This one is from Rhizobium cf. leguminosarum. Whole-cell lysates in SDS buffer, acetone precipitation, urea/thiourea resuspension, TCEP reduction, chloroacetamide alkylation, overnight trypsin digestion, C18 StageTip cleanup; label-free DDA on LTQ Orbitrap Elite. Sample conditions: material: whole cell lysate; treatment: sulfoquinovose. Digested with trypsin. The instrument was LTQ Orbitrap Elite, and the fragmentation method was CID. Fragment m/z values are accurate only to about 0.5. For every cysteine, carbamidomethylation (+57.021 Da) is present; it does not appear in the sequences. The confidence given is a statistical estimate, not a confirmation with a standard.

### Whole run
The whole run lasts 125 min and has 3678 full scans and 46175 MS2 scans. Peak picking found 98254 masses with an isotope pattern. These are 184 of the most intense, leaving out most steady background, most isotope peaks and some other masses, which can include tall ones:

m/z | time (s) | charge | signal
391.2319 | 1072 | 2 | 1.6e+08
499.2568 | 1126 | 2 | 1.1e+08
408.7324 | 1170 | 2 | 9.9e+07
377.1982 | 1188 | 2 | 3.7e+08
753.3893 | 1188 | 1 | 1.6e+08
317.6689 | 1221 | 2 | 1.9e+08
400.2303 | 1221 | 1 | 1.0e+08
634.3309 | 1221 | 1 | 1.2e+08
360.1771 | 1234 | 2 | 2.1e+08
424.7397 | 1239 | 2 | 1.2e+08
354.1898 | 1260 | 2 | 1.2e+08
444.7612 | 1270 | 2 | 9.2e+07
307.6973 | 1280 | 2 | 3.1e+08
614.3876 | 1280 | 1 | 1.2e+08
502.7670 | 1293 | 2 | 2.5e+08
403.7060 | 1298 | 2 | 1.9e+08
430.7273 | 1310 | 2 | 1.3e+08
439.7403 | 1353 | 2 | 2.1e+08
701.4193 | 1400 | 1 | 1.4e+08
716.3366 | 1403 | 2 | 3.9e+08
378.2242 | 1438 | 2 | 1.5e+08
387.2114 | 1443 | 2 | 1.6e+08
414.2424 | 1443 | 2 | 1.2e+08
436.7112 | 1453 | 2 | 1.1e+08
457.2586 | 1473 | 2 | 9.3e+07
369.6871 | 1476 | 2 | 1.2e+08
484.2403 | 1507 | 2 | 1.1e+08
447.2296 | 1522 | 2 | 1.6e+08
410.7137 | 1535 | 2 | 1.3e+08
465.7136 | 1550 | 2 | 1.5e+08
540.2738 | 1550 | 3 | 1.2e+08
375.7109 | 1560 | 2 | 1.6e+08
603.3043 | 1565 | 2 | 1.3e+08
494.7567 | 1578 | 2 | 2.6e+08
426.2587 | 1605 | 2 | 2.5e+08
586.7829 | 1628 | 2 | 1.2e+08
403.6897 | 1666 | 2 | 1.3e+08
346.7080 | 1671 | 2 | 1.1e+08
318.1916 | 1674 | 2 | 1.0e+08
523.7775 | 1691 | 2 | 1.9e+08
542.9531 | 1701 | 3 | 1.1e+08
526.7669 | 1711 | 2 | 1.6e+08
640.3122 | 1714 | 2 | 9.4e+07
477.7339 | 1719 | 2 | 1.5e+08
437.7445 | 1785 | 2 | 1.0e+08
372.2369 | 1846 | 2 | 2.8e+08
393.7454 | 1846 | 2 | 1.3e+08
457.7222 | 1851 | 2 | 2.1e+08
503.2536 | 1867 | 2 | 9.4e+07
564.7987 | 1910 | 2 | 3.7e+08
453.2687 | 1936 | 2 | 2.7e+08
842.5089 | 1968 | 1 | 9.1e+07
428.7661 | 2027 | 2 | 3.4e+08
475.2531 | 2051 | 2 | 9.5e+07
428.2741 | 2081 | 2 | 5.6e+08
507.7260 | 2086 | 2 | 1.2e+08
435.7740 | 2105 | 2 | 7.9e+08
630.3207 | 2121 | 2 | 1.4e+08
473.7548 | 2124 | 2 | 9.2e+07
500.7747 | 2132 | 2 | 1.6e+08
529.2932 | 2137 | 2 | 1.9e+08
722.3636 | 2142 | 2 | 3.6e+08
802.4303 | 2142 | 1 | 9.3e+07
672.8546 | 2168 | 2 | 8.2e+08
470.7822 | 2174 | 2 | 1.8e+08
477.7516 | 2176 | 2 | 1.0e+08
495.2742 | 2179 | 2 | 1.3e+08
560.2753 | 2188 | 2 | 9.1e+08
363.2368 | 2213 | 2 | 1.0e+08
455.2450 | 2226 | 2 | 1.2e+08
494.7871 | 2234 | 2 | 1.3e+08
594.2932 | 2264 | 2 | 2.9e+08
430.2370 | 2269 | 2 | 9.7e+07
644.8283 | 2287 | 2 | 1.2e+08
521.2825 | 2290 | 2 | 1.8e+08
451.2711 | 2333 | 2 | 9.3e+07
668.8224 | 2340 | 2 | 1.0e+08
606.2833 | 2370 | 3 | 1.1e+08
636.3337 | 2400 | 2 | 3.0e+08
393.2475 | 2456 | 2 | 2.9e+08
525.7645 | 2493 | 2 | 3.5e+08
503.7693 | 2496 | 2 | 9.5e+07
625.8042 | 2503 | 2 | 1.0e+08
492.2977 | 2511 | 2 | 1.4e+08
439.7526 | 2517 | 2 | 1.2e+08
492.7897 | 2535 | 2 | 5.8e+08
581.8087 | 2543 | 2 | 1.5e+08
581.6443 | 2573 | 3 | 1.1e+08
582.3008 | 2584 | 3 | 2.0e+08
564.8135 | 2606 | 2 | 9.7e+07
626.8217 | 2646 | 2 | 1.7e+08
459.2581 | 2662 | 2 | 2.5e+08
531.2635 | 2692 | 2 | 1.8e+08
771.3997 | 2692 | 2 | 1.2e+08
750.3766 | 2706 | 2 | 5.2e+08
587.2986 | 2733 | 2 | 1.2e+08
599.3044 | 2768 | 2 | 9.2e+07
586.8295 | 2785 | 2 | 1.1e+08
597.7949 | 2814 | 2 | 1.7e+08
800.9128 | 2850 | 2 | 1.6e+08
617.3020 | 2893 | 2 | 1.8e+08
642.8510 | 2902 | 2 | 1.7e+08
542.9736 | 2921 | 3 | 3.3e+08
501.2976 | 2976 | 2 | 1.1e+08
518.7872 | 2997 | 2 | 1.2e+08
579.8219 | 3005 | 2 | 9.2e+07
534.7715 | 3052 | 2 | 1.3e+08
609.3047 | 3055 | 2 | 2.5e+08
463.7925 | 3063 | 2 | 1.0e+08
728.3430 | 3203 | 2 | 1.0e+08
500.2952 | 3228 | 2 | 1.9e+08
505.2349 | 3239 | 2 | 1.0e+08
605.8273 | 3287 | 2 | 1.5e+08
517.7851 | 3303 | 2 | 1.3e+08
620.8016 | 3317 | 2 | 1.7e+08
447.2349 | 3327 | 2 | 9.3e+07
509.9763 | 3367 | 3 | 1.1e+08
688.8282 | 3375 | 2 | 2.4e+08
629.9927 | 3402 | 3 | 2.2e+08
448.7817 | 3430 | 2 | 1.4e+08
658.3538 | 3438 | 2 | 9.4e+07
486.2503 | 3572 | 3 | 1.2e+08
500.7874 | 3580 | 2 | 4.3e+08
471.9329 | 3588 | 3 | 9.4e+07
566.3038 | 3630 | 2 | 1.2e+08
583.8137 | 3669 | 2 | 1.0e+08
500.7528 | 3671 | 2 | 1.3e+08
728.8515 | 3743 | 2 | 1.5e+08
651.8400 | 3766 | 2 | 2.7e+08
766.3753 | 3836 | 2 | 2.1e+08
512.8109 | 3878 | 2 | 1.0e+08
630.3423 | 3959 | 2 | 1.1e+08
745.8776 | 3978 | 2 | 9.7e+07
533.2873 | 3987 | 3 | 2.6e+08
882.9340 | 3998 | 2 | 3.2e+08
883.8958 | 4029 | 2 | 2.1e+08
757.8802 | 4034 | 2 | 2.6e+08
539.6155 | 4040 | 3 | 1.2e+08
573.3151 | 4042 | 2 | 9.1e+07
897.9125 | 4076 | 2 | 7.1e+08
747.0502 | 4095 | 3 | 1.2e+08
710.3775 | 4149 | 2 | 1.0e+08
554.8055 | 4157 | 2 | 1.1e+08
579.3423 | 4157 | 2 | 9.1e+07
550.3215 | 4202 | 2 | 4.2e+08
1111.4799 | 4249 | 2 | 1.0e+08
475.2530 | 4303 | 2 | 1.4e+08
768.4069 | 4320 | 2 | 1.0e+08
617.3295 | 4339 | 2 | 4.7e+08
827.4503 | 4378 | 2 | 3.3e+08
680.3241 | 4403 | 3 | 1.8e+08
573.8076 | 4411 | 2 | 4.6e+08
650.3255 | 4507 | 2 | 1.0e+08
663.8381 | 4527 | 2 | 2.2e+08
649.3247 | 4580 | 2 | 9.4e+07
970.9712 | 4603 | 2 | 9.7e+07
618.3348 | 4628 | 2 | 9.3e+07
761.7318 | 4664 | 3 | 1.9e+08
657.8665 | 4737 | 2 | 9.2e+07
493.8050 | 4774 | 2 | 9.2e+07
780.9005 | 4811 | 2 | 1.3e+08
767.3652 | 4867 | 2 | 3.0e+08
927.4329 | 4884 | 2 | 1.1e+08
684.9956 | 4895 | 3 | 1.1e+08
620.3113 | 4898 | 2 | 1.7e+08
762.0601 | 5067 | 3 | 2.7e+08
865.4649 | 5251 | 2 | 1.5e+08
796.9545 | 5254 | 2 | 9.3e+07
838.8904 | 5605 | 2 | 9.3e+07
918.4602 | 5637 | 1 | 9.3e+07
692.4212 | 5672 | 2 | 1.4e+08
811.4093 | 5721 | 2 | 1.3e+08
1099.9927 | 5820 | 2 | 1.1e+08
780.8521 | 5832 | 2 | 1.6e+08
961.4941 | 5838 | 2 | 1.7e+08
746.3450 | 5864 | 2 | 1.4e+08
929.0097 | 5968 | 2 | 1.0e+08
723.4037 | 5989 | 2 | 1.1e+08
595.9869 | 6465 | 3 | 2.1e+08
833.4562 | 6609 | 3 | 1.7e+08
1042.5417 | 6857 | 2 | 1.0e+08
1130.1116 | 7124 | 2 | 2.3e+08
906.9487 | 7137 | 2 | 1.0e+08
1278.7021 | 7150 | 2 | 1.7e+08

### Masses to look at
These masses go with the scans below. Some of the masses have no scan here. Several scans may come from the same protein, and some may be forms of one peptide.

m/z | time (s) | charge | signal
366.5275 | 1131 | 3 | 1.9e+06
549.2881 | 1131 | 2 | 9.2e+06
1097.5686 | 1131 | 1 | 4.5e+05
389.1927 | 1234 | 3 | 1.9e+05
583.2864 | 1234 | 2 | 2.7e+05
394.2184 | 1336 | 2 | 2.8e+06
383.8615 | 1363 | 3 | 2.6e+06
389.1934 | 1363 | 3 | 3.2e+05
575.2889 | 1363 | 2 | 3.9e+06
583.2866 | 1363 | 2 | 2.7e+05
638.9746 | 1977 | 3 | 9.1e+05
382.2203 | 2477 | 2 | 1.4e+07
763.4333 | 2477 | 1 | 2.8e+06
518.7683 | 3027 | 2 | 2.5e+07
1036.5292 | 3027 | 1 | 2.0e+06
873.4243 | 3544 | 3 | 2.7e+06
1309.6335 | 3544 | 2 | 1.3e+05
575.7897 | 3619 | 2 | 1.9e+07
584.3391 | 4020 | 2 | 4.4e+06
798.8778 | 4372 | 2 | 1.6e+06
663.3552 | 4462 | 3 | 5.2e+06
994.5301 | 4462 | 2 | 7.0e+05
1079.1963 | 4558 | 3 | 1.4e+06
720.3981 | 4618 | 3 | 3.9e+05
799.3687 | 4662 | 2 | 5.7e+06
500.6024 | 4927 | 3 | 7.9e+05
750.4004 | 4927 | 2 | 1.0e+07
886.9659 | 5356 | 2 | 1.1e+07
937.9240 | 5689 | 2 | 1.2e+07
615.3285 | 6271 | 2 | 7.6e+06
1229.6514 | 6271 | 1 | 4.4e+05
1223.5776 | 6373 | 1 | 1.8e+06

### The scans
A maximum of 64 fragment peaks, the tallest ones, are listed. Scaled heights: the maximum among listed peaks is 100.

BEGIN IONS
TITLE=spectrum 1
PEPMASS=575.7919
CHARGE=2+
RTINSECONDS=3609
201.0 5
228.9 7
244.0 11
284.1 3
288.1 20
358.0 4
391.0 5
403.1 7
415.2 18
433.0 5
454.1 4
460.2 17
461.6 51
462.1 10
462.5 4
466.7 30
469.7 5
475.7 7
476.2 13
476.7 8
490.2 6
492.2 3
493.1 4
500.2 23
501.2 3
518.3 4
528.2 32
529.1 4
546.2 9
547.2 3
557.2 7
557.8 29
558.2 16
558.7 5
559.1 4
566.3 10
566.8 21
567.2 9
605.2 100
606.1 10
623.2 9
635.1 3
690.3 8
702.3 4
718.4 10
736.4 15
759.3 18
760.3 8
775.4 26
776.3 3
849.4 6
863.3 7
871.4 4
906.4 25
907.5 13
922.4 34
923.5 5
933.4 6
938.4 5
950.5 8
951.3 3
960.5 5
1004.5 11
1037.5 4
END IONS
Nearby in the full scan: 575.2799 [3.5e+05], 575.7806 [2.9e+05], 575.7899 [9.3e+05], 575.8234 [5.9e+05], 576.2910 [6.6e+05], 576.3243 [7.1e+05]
Proposed sequence: EVFGIDSDIR, 99%
From: Cobaltochelatase subunit CobS (cobS, A0A7Y2R8C2, Rhizobium laguerreae)
Assigned peaks:
288.1	y2
403.1	y3
490.2	y4
605.2	y5
718.4	y6
775.4	y7
922.4	y8
461.6	y8++
433.0	b4
546.2	b5
863.3	b8
1004.5	y9-NH3
415.2	b4-H2O
528.2	b5-H2O
518.3	a5
566.8	precursor-H2O++
529.1	b5-H2O 13C
547.2	b5 13C
606.1	y5 13C
776.3	y7 13C
923.5	y8 13C

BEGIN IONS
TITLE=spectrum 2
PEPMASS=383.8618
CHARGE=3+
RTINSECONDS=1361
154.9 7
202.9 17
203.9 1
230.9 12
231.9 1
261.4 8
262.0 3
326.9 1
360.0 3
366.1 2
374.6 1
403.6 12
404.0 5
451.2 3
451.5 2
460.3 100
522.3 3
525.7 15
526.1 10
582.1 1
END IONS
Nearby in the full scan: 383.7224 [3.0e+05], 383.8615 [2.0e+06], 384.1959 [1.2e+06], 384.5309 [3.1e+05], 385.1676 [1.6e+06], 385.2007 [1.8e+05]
Proposed sequence: VMISGYHGTGK, 99%
From: Cobaltochelatase subunit CobS (cobS, A0A7Y2R8C2, Rhizobium laguerreae)
Assigned peaks:
360.0	y7++
403.6	y8++
460.3	y9++
525.7	y10++
230.9	b2
451.2	y9-H2O++

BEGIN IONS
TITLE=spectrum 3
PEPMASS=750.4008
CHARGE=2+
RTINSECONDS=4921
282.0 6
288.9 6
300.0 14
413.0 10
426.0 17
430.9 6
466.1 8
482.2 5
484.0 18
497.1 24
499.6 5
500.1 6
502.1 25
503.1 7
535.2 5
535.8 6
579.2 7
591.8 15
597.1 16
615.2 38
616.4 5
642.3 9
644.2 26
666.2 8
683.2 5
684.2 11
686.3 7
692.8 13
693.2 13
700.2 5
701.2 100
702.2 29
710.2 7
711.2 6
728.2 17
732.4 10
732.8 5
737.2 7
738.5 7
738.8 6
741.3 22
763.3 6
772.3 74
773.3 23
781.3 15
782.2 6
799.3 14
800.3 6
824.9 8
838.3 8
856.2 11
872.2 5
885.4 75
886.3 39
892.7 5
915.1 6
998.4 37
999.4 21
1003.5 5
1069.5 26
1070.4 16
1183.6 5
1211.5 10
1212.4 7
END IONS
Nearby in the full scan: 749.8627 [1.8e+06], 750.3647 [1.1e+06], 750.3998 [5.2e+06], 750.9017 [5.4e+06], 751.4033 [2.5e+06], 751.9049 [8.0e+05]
Proposed sequence: DTTLAILAGFAHNR, 99%
From: Cobaltochelatase subunit CobS (cobS, A0A7Y2R8C2, Rhizobium laguerreae)
Assigned peaks:
288.9	y2
426.0	y3
497.1	y4
644.2	y5
701.2	y6
772.3	y7
885.4	y8
998.4	y9
499.6	y9++
1069.5	y10
535.2	y10++
591.8	y11++
642.3	y12++
692.8	y13++
502.1	b5
615.2	b6
728.2	b7
799.3	b8
856.2	b9
1003.5	b10
1211.5	b12
683.2	y6-H2O
684.2	y6-NH3
300.0	b3-H2O
413.0	b4-H2O
484.0	b5-H2O
597.1	b6-H2O
710.2	b7-H2O
781.3	b8-H2O
838.3	b9-H2O
700.2	a7
1183.6	a12
741.3	precursor-H2O++
503.1	b5 13C
702.2	y6 13C
773.3	y7 13C
782.2	b8-H2O 13C
800.3	b8 13C
886.3	y8 13C
999.4	y9 13C
1070.4	y10 13C
1212.4	b12 13C

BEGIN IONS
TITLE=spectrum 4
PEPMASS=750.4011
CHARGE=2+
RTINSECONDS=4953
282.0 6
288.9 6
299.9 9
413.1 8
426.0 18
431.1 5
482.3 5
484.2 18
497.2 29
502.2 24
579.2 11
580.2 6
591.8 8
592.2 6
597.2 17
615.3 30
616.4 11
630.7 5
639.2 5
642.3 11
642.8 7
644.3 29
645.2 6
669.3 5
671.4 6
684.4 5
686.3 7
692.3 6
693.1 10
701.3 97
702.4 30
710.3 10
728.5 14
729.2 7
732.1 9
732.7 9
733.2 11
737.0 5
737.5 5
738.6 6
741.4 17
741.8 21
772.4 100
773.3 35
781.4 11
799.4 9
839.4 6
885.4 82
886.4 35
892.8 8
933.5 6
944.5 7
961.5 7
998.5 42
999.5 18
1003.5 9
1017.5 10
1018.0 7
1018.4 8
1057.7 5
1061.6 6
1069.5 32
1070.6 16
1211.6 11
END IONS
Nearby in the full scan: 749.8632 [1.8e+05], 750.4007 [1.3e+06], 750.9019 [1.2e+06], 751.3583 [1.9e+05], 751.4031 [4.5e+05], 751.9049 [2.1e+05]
The same precursor as scan 3. Recurring here: that scan's y6, y7, y8, y9, y10, y11++, y12++ and y13++.
Proposed sequence: DTTLAILAGFAHNR, 99%
From: Cobaltochelatase subunit CobS (cobS, A0A7Y2R8C2, Rhizobium laguerreae)
Assigned peaks:
426.0	y3
497.2	y4
644.3	y5
701.3	y6
772.4	y7
885.4	y8
998.5	y9
1069.5	y10
591.8	y11++
642.3	y12++
693.1	y13++
431.1	b4
502.2	b5
615.3	b6
728.5	b7
799.4	b8
1003.5	b10
1211.6	b12
413.1	b4-H2O
484.2	b5-H2O
597.2	b6-H2O
710.3	b7-H2O
781.4	b8-H2O
741.4	precursor-H2O++
616.4	b6 13C
645.2	y5 13C
702.4	y6 13C
773.3	y7 13C
886.4	y8 13C
999.5	y9 13C
1070.6	y10 13C

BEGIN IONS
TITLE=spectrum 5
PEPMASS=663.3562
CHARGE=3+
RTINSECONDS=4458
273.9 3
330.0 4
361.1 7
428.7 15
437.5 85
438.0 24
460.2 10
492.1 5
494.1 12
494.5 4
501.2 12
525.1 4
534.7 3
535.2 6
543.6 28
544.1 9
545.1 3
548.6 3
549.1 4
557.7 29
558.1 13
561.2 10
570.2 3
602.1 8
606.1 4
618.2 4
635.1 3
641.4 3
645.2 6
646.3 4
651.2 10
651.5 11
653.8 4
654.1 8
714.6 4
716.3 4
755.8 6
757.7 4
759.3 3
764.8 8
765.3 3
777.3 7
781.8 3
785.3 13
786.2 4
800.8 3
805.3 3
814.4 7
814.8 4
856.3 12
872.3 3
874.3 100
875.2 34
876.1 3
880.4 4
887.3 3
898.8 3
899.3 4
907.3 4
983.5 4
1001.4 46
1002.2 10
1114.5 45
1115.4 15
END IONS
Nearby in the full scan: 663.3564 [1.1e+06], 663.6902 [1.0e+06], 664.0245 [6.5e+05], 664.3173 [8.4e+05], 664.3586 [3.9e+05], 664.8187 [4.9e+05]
Proposed sequence: SKIDLDISELPDTTVSVR, 99%
From: Cobaltochelatase subunit CobS (cobS, A0A7Y2R8C2, Rhizobium laguerreae)
Assigned peaks:
361.1	y3
460.2	y4
561.2	y5
777.3	y7
874.3	y8
437.5	y8++
494.1	y9++
602.1	y11++
716.3	y13++
785.3	b7
872.3	b8
1001.4	b9
501.2	b9++
1114.5	b10
557.7	b10++
764.8	b14++
814.4	b15++
544.1	y5-NH3
645.2	y6-NH3
759.3	y7-H2O
856.3	y8-H2O
545.1	y5-NH3 13C
786.2	b7 13C
875.2	y8 13C
1002.2	b9 13C
1115.4	b10 13C

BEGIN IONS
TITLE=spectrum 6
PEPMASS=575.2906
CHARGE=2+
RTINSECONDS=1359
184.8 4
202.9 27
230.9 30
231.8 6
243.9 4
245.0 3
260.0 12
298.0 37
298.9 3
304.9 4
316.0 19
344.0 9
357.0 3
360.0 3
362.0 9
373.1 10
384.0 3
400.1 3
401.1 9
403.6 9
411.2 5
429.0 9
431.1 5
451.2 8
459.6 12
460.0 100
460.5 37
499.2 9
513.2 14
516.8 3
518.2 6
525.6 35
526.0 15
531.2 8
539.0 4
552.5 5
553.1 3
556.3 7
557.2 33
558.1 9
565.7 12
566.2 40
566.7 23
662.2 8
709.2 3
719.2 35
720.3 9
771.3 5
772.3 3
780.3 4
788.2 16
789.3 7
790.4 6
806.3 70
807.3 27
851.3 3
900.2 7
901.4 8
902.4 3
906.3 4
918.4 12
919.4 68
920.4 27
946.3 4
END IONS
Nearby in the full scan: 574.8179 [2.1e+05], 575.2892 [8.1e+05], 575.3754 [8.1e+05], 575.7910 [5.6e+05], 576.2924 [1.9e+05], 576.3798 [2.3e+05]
Same neutral mass as scan 2, in a different charge state and at about the same time. The peaks in common include scan 2's b2, y8++, y9++ and y10++.
Proposed sequence: VMISGYHGTGK, 99%
From: Cobaltochelatase subunit CobS (cobS, A0A7Y2R8C2, Rhizobium laguerreae)
Assigned peaks:
304.9	y3
362.0	y4
499.2	y5
662.2	y6
719.2	y7
806.3	y8
403.6	y8++
919.4	y9
460.0	y9++
525.6	y10++
230.9	b2
344.0	b3
431.1	b4
788.2	b7
946.3	b9
901.4	y9-H2O
451.2	y9-H2O++
202.9	a2
316.0	a3
566.2	precursor-H2O++
720.3	y7 13C
807.3	y8 13C
920.4	y9 13C

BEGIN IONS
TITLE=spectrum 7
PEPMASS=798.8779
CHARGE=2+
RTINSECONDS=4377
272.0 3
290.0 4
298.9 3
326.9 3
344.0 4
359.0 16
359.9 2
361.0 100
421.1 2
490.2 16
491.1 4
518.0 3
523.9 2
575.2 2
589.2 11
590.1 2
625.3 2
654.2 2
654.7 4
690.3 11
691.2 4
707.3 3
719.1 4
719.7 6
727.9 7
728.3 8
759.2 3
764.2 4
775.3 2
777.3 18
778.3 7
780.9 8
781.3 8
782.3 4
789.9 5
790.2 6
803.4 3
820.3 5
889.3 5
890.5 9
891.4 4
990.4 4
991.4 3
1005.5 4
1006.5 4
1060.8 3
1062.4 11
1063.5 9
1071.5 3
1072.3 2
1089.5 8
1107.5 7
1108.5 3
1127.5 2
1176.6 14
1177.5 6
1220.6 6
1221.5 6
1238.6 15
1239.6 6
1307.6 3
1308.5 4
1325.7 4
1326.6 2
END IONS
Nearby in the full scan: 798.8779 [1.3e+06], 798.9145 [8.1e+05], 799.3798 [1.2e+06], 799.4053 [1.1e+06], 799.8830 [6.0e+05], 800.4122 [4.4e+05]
Proposed sequence: AAFMNGDLSTVMSPR, 99%
From: Cobaltochelatase subunit CobS (cobS, A0A7Y2R8C2, Rhizobium laguerreae)
Assigned peaks:
359.0	y3
490.2	y4
589.2	y5
690.3	y6
777.3	y7
890.5	y8
1005.5	y9
1062.4	y10
1176.6	y11
728.3	y13++
290.0	b3
421.1	b4
707.3	b7
820.3	b8
1107.5	b11
1238.6	b12
759.2	y7-H2O
575.2	b6-NH3
803.4	b8-NH3
889.3	b9-H2O
990.4	b10-H2O
1089.5	b11-H2O
1220.6	b12-H2O
1221.5	b12-NH3
1308.5	b13-NH3
789.9	precursor-H2O++
359.9	y3 13C
491.1	y4 13C
590.1	y5 13C
691.2	y6 13C
778.3	y7 13C
891.4	y8 13C
1063.5	y10 13C
1108.5	b11 13C
1177.5	y11 13C
1239.6	b12 13C

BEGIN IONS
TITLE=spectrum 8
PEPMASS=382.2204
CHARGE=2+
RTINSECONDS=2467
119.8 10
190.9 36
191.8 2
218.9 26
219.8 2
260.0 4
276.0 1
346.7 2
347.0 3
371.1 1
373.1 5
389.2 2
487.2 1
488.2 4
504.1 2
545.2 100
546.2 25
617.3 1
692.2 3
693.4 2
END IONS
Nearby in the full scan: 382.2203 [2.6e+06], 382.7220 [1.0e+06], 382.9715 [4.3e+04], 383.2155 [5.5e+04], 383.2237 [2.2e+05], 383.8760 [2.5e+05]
Proposed sequence: AFGVELK, 99%
From: Cobaltochelatase subunit CobS (cobS, A0A7Y2R8C2, Rhizobium laguerreae)
Assigned peaks:
260.0	y2
389.2	y3
488.2	y4
545.2	y5
692.2	y6
218.9	b2
504.1	b5
617.3	b6
190.9	a2
373.1	precursor-H2O++
119.8	imm. F
546.2	y5 13C

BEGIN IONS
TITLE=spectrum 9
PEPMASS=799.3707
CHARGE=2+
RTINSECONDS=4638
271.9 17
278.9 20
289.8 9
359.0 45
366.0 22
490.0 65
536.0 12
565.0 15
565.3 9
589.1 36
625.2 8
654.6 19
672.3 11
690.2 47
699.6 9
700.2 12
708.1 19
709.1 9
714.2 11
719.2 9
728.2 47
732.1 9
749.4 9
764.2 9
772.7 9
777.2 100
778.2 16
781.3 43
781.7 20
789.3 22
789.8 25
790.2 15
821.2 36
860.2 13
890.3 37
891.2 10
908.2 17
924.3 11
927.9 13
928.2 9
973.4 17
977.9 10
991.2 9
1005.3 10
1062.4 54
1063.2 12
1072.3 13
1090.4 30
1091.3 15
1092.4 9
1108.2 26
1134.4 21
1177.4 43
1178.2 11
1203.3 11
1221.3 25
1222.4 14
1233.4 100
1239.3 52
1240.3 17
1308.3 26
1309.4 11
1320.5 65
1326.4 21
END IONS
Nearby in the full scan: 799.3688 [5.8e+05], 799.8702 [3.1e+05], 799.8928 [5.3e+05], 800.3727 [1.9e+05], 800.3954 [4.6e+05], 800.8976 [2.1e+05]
Relative to scan 7, this peptide measures about 0.99 Da heavier. Recurring here: scan 7's y4, y5, y6, y7, y8, y9, y10 and y13++.
Proposed sequence: AAFMN(deam)GDLSTVMSPR, 99%
From: Cobaltochelatase subunit CobS (cobS, A0A7Y2R8C2, Rhizobium laguerreae)
Assigned peaks:
359.0	y3
490.0	y4
589.1	y5
690.2	y6
777.2	y7
890.3	y8
1005.3	y9
1062.4	y10
1177.4	y11
654.6	y12++
728.2	y13++
289.8	b3
536.0	b5
708.1	b7
821.2	b8
908.2	b9
1108.2	b11
1239.3	b12
1326.4	b13
991.2	b10-H2O
1090.4	b11-H2O
1221.3	b12-H2O
565.0	a6
271.9	b3-H2O or y2
1308.3	y12 or b13-H2O
709.1	b7 13C
778.2	y7 13C
891.2	y8 13C
1063.2	y10 13C
1178.2	y11 13C
1222.4	b12-H2O 13C
1240.3	b12 13C

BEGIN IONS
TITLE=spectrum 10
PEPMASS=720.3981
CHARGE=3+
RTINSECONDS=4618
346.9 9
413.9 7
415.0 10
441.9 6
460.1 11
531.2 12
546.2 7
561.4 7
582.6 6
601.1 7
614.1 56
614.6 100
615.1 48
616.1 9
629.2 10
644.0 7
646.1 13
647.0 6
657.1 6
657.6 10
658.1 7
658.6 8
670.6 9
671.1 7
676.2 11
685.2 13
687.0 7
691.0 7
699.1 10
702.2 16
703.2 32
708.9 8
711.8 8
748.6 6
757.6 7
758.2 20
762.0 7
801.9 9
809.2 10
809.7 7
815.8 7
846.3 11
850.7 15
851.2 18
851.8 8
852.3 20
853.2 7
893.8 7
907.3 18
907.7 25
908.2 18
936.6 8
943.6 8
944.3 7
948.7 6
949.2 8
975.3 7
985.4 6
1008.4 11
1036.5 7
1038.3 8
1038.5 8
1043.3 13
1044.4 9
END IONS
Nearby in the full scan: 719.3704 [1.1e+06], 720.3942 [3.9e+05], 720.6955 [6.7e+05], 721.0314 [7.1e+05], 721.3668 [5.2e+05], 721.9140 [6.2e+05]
Proposed sequence: none found

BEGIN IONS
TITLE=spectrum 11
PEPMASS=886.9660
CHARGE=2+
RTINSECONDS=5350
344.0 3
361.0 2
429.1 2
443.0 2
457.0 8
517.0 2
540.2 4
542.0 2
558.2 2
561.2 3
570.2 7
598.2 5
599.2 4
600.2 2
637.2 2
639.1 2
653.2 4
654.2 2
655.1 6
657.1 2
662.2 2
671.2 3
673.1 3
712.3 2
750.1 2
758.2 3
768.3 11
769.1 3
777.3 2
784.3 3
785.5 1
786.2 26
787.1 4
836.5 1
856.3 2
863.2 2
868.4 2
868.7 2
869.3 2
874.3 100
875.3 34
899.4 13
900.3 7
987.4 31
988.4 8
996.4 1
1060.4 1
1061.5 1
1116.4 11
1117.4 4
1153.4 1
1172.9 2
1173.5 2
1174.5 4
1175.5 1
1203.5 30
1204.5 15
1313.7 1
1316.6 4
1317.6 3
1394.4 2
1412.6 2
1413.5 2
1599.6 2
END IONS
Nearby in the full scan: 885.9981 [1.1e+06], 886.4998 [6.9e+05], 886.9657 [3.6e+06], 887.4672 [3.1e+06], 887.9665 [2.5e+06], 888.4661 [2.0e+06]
Compared with scan 5, this peptide measures about 215.13 Da lighter. Shared peaks include that scan's y5, y7 and y8. Moved by the same mass: that scan's b7 to 570.2 (b5 here), b9 to 786.2 (b7 here), b10 to 899.4 (b8 here).
Proposed sequence: IDLDISELPDTTVSVR, 99%
From: Cobaltochelatase subunit CobS (cobS, A0A7Y2R8C2, Rhizobium laguerreae)
Assigned peaks:
561.2	y5
662.2	y6
777.3	y7
874.3	y8
987.4	y9
1116.4	y10
1203.5	y11
1316.6	y12
457.0	b4
570.2	b5
786.2	b7
899.4	b8
996.4	b9
1412.6	b13
344.0	y3-NH3
856.3	y8-H2O
1413.5	y13-H2O
768.3	b7-H2O
758.2	a7
769.1	b7-H2O 13C
787.1	b7 13C
875.3	y8 13C
900.3	b8 13C
988.4	y9 13C
1117.4	y10 13C
1204.5	y11 13C
1317.6	y12 13C

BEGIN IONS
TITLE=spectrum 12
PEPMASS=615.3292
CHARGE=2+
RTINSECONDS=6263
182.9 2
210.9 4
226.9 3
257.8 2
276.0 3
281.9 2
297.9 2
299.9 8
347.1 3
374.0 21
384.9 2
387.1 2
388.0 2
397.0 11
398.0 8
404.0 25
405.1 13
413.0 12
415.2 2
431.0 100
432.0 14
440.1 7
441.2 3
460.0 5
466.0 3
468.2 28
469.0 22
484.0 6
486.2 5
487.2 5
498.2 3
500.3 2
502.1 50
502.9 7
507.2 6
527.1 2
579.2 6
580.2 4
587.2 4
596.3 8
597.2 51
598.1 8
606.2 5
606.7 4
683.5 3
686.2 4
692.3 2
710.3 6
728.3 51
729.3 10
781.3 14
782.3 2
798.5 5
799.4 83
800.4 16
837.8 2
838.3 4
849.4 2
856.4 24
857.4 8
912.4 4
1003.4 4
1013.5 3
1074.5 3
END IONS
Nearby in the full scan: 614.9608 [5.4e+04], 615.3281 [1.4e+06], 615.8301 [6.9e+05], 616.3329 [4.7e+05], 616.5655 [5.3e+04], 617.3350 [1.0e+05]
Relative to scan 3, this peptide measures about 270.14 Da lighter. The peaks in common include that scan's b9 and b10. Moved by the same mass: that scan's y4 to 226.9 (y2 here), y5 to 374.0 (y3 here), y6 to 431.0 (y4 here), y9 to 728.3 (y7 here), y10 to 799.4 (y8 here).
Proposed sequence: DTTLAILAGFAH, 99%
From: Cobaltochelatase subunit CobS (cobS, A0A7Y2R8C2, Rhizobium laguerreae)
Assigned peaks:
226.9	y2
374.0	y3
431.0	y4
728.3	y7
799.4	y8
912.4	y9
1013.5	y10
507.2	y10++
856.4	b9
1003.4	b10
1074.5	b11
299.9	b3-H2O
597.2	b6-H2O
781.3	b8-H2O
838.3	b9-H2O
587.2	a6
413.0	b4-H2O or y4-H2O
502.1	y5 or b5
606.2	precursor-H2O++
432.0	y4 13C
598.1	b6-H2O 13C
729.3	y7 13C
782.3	b8-H2O 13C
800.4	y8 13C
857.4	b9 13C

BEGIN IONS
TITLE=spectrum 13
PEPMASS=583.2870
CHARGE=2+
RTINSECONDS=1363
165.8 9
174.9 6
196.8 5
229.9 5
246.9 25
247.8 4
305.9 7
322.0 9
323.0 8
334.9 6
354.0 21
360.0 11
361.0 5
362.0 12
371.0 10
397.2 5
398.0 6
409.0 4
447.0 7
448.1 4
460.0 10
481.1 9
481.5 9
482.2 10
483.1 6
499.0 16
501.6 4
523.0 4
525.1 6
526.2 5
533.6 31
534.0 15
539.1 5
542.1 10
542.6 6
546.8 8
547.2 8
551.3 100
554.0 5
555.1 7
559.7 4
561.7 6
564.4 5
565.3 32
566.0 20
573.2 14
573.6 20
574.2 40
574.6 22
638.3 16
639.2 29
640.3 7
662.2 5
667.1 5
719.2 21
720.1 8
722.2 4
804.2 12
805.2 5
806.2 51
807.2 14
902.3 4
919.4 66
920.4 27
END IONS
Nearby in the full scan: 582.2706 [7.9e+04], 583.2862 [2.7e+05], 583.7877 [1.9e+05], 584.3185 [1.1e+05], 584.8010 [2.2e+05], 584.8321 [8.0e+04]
Relative to scan 6, the neutral mass is about 15.99 Da heavier. Recurring here: that scan's y4, y5, y6, y7, y8, y9 and y9++. Moved by the same mass, divided by the ion's charge: scan 6's b2 to 246.9, b3 to 360.0, b4 to 447.0, b7 to 804.2, y10++ to 533.6.
Proposed sequence: VM(ox)ISGYHGTGK, 99%
From: Cobaltochelatase subunit CobS (cobS, A0A7Y2R8C2, Rhizobium laguerreae)
Assigned peaks:
362.0	y4
499.0	y5
662.2	y6
719.2	y7
806.2	y8
919.4	y9
460.0	y9++
533.6	y10++
246.9	b2
360.0	b3
447.0	b4
667.1	b6
804.2	b7
481.5	b9++
481.1	y5-H2O
902.3	y9-NH3
574.2	precursor-H2O++
720.1	y7 13C
805.2	b7 13C
807.2	y8 13C
920.4	y9 13C

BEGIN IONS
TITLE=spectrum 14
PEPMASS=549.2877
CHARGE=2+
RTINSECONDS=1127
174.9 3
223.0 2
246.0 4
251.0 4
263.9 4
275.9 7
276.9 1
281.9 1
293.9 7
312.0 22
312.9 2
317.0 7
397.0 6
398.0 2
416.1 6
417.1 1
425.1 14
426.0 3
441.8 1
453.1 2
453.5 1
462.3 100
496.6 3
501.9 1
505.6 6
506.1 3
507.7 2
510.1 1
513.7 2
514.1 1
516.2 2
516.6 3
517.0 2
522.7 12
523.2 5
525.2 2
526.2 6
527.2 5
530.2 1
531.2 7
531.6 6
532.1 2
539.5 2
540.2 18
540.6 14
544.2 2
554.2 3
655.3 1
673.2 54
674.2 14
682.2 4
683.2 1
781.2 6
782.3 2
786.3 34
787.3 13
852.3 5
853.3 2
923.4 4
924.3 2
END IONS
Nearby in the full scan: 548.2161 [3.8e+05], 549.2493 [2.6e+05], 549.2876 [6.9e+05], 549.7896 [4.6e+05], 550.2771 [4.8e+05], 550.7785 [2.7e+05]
Proposed sequence: SSHIEQVAAR, 99%
From: Cobaltochelatase subunit CobS (cobS, A0A7Y2R8C2, Rhizobium laguerreae)
Assigned peaks:
246.0	y2
317.0	y3
416.1	y4
544.2	y5
673.2	y6
786.3	y7
505.6	y9++
312.0	b3
425.1	b4
554.2	b5
682.2	b6
781.2	b7
852.3	b8
293.9	b3-H2O
397.0	a4
462.3	y8++ or b9++
540.2	precursor-H2O++
417.1	y4 13C
426.0	b4 13C
674.2	y6 13C
683.2	b6 13C
782.3	b7 13C
787.3	y7 13C
853.3	b8 13C

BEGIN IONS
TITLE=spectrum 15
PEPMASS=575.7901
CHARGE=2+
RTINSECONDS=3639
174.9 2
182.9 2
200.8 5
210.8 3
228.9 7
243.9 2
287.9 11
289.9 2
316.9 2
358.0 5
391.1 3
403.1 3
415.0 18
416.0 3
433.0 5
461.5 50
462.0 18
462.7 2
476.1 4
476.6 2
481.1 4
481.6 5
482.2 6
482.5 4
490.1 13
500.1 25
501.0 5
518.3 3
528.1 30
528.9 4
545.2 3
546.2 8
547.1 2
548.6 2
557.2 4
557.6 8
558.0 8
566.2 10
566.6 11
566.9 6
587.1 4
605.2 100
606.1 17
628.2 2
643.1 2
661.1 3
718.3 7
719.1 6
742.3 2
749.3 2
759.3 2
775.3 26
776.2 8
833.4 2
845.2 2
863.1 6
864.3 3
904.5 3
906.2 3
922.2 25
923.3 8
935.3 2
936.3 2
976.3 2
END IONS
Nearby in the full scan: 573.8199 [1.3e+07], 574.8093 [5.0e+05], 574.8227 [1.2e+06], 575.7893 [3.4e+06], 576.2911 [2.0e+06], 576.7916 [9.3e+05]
The same precursor as scan 1 and at about the same time. The peaks in common include that scan's y2, y3, y4, y5, y6, y7, y8 and y8++.
Proposed sequence: EVFGIDSDIR, 99%
From: Cobaltochelatase subunit CobS (cobS, A0A7Y2R8C2, Rhizobium laguerreae)
Assigned peaks:
174.9	y1
287.9	y2
403.1	y3
490.1	y4
605.2	y5
718.3	y6
775.3	y7
922.2	y8
461.5	y8++
228.9	b2
433.0	b4
546.2	b5
661.1	b6
863.1	b8
976.3	b9
587.1	y5-H2O
358.0	b3-H2O
415.0	b4-H2O
528.1	b5-H2O
643.1	b6-H2O
845.2	b8-H2O
200.8	a2
566.6	precursor-H2O++
416.0	b4-H2O 13C
528.9	b5-H2O 13C
547.1	b5 13C
606.1	y5 13C
776.2	y7 13C
864.3	b8 13C
923.3	y8 13C

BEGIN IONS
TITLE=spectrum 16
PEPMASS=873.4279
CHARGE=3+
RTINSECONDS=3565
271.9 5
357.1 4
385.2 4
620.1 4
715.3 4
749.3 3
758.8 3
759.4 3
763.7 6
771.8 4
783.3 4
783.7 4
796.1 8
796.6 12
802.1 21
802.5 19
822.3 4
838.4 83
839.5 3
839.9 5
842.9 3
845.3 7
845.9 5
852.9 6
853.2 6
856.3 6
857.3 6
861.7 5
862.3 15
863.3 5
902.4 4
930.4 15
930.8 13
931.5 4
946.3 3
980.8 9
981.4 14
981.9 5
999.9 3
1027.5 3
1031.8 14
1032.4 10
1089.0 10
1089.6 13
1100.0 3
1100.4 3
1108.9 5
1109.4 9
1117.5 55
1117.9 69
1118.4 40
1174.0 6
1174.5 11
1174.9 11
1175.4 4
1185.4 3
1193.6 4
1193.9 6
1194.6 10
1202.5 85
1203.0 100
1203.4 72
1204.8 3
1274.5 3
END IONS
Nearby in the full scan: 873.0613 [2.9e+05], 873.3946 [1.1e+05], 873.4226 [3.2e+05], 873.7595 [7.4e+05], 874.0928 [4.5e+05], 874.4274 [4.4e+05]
Proposed sequence: TIGLGDTTGLYHGTQQINQAQMDR, 99%
From: Cobaltochelatase subunit CobS (cobS, A0A7Y2R8C2, Rhizobium laguerreae)
Assigned peaks:
862.3	y7
930.4	y16++
981.4	y17++
1031.8	y18++
1089.0	y19++
1117.9	y20++
1174.5	y21++
1203.0	y22++
802.1	y22+++
385.2	b4
759.4	b8
822.3	b16++
863.3	y7 13C

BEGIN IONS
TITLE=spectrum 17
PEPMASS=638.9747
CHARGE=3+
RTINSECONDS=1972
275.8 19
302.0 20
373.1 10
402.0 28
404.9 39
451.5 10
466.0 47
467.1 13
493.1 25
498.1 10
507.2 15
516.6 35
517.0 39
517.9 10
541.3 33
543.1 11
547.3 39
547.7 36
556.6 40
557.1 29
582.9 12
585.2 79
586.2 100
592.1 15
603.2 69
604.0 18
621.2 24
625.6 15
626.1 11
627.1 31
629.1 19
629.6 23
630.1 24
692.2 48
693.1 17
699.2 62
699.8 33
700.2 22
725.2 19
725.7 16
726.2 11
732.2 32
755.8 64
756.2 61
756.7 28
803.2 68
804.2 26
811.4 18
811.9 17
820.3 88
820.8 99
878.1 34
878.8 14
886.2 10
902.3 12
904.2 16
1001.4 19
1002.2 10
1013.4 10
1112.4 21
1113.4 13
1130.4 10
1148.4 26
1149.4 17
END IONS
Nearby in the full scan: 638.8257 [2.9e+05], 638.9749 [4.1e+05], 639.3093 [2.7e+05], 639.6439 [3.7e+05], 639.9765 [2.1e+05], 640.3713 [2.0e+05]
Proposed sequence: CDELERPLVAEHYQR, 99%
From: Cobaltochelatase subunit CobS (cobS, A0A7Y2R8C2, Rhizobium laguerreae)
Assigned peaks:
466.0	y3
603.2	y4
732.2	y5
902.3	y7
451.5	y7++
699.2	y11++
755.8	y12++
820.8	y13++
547.3	y13+++
878.1	y14++
275.8	b2
404.9	b3
1013.4	b8
507.2	b8++
592.1	b10++
725.2	b12++
585.2	y4-H2O
629.1	b5-H2O
402.0	b6++ or y6++
556.6	y9++ or b9++
803.2	y6 or b6
1112.4	y9 or b9
467.1	y3 13C

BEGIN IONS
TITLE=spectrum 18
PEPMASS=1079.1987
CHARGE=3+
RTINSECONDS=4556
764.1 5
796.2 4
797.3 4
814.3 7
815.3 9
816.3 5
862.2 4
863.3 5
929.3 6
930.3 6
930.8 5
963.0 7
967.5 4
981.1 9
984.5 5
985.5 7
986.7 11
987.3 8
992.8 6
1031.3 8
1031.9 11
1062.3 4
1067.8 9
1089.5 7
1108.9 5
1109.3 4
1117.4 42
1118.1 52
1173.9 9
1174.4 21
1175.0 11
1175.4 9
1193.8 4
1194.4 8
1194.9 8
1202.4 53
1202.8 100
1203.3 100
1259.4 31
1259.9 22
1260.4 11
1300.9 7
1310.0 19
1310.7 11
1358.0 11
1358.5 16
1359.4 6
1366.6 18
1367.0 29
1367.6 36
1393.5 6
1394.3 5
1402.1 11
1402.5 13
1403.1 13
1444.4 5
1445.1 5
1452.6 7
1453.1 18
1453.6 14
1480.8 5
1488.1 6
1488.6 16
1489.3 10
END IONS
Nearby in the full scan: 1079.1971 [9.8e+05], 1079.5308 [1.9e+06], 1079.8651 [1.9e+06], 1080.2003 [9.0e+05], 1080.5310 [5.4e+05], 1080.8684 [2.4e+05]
Against scan 16, this peptide measures about 617.31 Da heavier. Recurring here: scan 16's y17++, y18++ and y22++.
Proposed sequence: LFATANTIGLGDTTGLYHGTQQINQAQMDR, 90%
From: Cobaltochelatase subunit CobS (cobS, A0A7Y2R8C2, Rhizobium laguerreae)
Assigned peaks:
981.1	y17++
1031.9	y18++
1117.4	y20++
1173.9	y21++
1202.8	y22++
1259.4	y23++
1310.0	y24++
1367.0	y25++
1402.5	y26++
1453.1	y27++
1488.6	y28++
984.5	b10-H2O

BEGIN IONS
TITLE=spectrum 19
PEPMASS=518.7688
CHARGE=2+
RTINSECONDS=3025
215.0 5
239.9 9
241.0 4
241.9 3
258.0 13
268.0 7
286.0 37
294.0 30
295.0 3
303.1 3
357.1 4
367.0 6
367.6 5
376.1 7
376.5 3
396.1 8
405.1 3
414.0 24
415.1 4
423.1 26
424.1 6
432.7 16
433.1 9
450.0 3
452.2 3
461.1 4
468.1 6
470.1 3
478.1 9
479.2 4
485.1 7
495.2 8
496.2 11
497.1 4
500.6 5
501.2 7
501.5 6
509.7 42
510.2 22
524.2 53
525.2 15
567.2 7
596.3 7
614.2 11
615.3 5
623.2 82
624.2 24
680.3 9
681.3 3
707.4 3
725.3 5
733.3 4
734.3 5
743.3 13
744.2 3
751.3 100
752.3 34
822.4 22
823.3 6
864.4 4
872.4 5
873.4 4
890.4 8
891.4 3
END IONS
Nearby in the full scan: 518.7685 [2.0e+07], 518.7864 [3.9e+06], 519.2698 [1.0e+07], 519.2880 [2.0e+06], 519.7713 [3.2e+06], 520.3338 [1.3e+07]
Proposed sequence: DGLQVTEFK, 99%
From: Cobaltochelatase subunit CobS (cobS, A0A7Y2R8C2, Rhizobium laguerreae)
Assigned peaks:
294.0	y2
423.1	y3
524.2	y4
623.2	y5
751.3	y6
376.1	y6++
864.4	y7
432.7	y7++
461.1	y8++
286.0	b3
414.0	b4
614.2	b6
743.3	b7
890.4	b8
405.1	y3-H2O
733.3	y6-H2O
734.3	y6-NH3
268.0	b3-H2O
396.1	b4-H2O
495.2	b5-H2O
496.2	b5-NH3
596.3	b6-H2O
725.3	b7-H2O
872.4	b8-H2O
258.0	a3
485.1	a5
509.7	precursor-H2O++
415.1	b4 13C
424.1	y3 13C
497.1	b5-NH3 13C
525.2	y4 13C
615.3	b6 13C
624.2	y5 13C
744.2	b7 13C
752.3	y6 13C
891.4	b8 13C

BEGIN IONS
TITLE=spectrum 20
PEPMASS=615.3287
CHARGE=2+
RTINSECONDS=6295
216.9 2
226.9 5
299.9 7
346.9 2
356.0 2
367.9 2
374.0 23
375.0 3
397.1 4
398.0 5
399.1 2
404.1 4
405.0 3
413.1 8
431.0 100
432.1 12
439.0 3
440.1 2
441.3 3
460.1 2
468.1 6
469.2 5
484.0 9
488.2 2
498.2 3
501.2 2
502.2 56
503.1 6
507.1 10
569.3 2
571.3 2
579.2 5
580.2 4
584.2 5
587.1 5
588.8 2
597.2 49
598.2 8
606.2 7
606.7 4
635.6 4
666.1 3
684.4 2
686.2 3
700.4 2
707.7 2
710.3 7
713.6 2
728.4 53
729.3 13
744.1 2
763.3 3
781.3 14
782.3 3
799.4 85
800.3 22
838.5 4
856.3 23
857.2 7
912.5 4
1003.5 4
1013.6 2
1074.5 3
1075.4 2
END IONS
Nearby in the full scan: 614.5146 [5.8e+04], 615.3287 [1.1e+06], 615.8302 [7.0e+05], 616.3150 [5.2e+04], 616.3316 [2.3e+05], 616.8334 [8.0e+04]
The same precursor as scan 12. Shared peaks include that scan's b10, b11, y2, y3, y7, y8, y9 and y10++.
Proposed sequence: DTTLAILAGFAH, 99%
From: Cobaltochelatase subunit CobS (cobS, A0A7Y2R8C2, Rhizobium laguerreae)
Assigned peaks:
226.9	y2
374.0	y3
728.4	y7
799.4	y8
912.5	y9
507.1	y10++
856.3	b9
1003.5	b10
1074.5	b11
781.3	b8-H2O
838.5	b9-H2O
413.1	b4-H2O or y4-H2O
431.0	y4 or b4
484.0	b5-H2O or y5-H2O
502.2	y5 or b5
597.2	b6-H2O or y6-H2O
375.0	y3 13C
729.3	y7 13C
782.3	b8-H2O 13C
800.3	y8 13C
857.2	b9 13C
1075.4	b11 13C

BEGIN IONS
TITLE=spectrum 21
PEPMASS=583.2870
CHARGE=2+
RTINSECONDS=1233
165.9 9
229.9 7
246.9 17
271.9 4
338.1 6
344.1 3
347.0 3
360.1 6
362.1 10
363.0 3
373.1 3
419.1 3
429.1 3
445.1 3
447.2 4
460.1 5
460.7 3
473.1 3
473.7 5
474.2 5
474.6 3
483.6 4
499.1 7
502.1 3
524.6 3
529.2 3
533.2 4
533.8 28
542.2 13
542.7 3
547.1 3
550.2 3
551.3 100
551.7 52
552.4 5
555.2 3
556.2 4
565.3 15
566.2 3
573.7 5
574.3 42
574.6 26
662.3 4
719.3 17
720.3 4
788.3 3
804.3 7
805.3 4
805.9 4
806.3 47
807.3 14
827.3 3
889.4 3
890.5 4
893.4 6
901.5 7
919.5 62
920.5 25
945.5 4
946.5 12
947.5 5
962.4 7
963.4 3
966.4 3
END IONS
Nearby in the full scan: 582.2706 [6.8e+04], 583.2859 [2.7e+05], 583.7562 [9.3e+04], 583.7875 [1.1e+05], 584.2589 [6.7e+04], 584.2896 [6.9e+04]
Same precursor as scan 13, but 2 min earlier. The peaks in common include scan 13's b7, y4, y5, y6, y7, y8, y9 and y10++.
Proposed sequence: VM(ox)ISGYHGTGK, 99%
From: Cobaltochelatase subunit CobS (cobS, A0A7Y2R8C2, Rhizobium laguerreae)
Assigned peaks:
362.1	y4
499.1	y5
662.3	y6
719.3	y7
806.3	y8
919.5	y9
533.8	y10++
246.9	b2
447.2	b4
804.3	b7
962.4	b9
344.1	y4-H2O
788.3	y8-H2O
901.5	y9-H2O
429.1	b4-H2O
419.1	a4
574.3	precursor-H2O++
363.0	y4 13C
720.3	y7 13C
805.3	b7 13C
807.3	y8 13C
920.5	y9 13C
963.4	b9 13C

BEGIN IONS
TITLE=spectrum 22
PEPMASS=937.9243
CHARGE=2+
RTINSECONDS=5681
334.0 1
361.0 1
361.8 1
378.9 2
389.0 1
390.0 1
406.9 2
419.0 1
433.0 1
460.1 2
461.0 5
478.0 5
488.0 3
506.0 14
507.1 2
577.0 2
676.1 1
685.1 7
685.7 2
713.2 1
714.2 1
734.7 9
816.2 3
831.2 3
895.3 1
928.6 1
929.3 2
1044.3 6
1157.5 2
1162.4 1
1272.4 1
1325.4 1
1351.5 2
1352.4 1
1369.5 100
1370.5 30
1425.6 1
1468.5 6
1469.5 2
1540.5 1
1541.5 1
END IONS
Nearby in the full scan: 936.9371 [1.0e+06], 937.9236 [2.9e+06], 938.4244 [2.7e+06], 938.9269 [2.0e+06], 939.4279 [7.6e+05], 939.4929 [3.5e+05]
Proposed sequence: GDAYVPDLDTDYLFDR, 99%
From: Cobaltochelatase subunit CobS (cobS, A0A7Y2R8C2, Rhizobium laguerreae)
Assigned peaks:
1044.3	y8
1369.5	y11
685.1	y11++
1468.5	y12
734.7	y12++
816.2	y13++
406.9	b4
506.0	b5
831.2	b8
1162.4	b11
1325.4	b12
389.0	b4-H2O
488.0	b5-H2O
478.0	a5
507.1	b5 13C
1370.5	y11 13C
1469.5	y12 13C

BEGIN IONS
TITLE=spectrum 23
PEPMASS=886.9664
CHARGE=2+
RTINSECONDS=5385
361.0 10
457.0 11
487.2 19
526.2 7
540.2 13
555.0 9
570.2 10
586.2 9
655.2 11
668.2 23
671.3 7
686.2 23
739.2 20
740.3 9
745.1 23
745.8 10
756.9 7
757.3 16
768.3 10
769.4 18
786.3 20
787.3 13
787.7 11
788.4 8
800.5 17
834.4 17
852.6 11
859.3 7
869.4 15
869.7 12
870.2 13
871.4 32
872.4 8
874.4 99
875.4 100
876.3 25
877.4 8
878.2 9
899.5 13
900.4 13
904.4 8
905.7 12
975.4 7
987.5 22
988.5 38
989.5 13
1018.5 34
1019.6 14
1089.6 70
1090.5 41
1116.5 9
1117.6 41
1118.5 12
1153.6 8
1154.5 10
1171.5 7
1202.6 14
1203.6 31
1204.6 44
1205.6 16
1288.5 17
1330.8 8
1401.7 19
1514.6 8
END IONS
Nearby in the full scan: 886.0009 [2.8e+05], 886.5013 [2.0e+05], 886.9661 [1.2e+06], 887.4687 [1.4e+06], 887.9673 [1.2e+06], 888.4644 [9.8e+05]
The same precursor as scan 11. The peaks in common include that scan's b4, b5, b7, b8, y8, y9, y10 and y11.
Proposed sequence: IDLDISELPDTTVSVR, 90%
From: Cobaltochelatase subunit CobS (cobS, A0A7Y2R8C2, Rhizobium laguerreae)
Assigned peaks:
361.0	y3
874.4	y8
987.5	y9
1116.5	y10
1203.6	y11
457.0	b4
570.2	b5
786.3	b7
899.5	b8
768.3	b7-H2O
878.2	precursor-H2O++
787.3	b7 13C

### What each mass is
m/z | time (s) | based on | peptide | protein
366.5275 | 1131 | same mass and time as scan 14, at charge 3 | SSHIEQVAAR | cobS
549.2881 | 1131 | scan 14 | SSHIEQVAAR | cobS
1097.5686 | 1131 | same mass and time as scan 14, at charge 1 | SSHIEQVAAR | cobS
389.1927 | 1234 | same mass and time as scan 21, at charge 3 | VM(ox)ISGYHGTGK | cobS
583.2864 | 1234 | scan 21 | VM(ox)ISGYHGTGK | cobS
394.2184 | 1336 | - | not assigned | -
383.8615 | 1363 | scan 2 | VMISGYHGTGK | cobS
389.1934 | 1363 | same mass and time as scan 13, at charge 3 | VM(ox)ISGYHGTGK | cobS
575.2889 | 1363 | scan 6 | VMISGYHGTGK | cobS
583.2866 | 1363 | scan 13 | VM(ox)ISGYHGTGK | cobS
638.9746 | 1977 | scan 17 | CDELERPLVAEHYQR | cobS
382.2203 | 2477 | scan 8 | AFGVELK | cobS
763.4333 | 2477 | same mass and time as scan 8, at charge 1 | AFGVELK | cobS
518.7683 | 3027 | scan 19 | DGLQVTEFK | cobS
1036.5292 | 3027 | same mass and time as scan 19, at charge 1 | DGLQVTEFK | cobS
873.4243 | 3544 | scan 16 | TIGLGDTTGLYHGTQQINQAQMDR | cobS
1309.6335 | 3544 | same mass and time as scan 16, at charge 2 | TIGLGDTTGLYHGTQQINQAQMDR | cobS
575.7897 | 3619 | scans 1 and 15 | EVFGIDSDIR | cobS
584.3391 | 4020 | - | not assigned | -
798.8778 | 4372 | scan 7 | AAFMNGDLSTVMSPR | cobS
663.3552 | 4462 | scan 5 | SKIDLDISELPDTTVSVR | cobS
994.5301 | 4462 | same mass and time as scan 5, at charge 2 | SKIDLDISELPDTTVSVR | cobS
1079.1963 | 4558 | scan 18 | LFATANTIGLGDTTGLYHGTQQINQAQMDR | cobS
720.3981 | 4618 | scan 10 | not assigned | -
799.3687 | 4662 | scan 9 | AAFMN(deam)GDLSTVMSPR | cobS
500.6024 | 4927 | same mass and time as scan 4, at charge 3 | DTTLAILAGFAHNR | cobS
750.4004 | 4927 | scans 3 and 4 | DTTLAILAGFAHNR | cobS
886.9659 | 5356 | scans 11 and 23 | IDLDISELPDTTVSVR | cobS
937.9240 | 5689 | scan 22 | GDAYVPDLDTDYLFDR | cobS
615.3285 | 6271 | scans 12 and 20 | DTTLAILAGFAH | cobS
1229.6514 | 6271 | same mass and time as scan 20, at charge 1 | DTTLAILAGFAH | cobS
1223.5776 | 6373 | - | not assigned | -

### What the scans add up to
- Scans 1, 2, 3, 4, 5, 6, 7, 8, 9, 11, 12, 13, 14, 15, 16, 17, 18, 19, 20, 21, 22 and 23: 14 peptides of Cobaltochelatase subunit CobS (cobS, A0A7Y2R8C2, Rhizobium laguerreae). These scans cover residues 2-29, 36-65, 67-87, 116-124, 181-210, 258-272 and 299-320 of its 330 residues.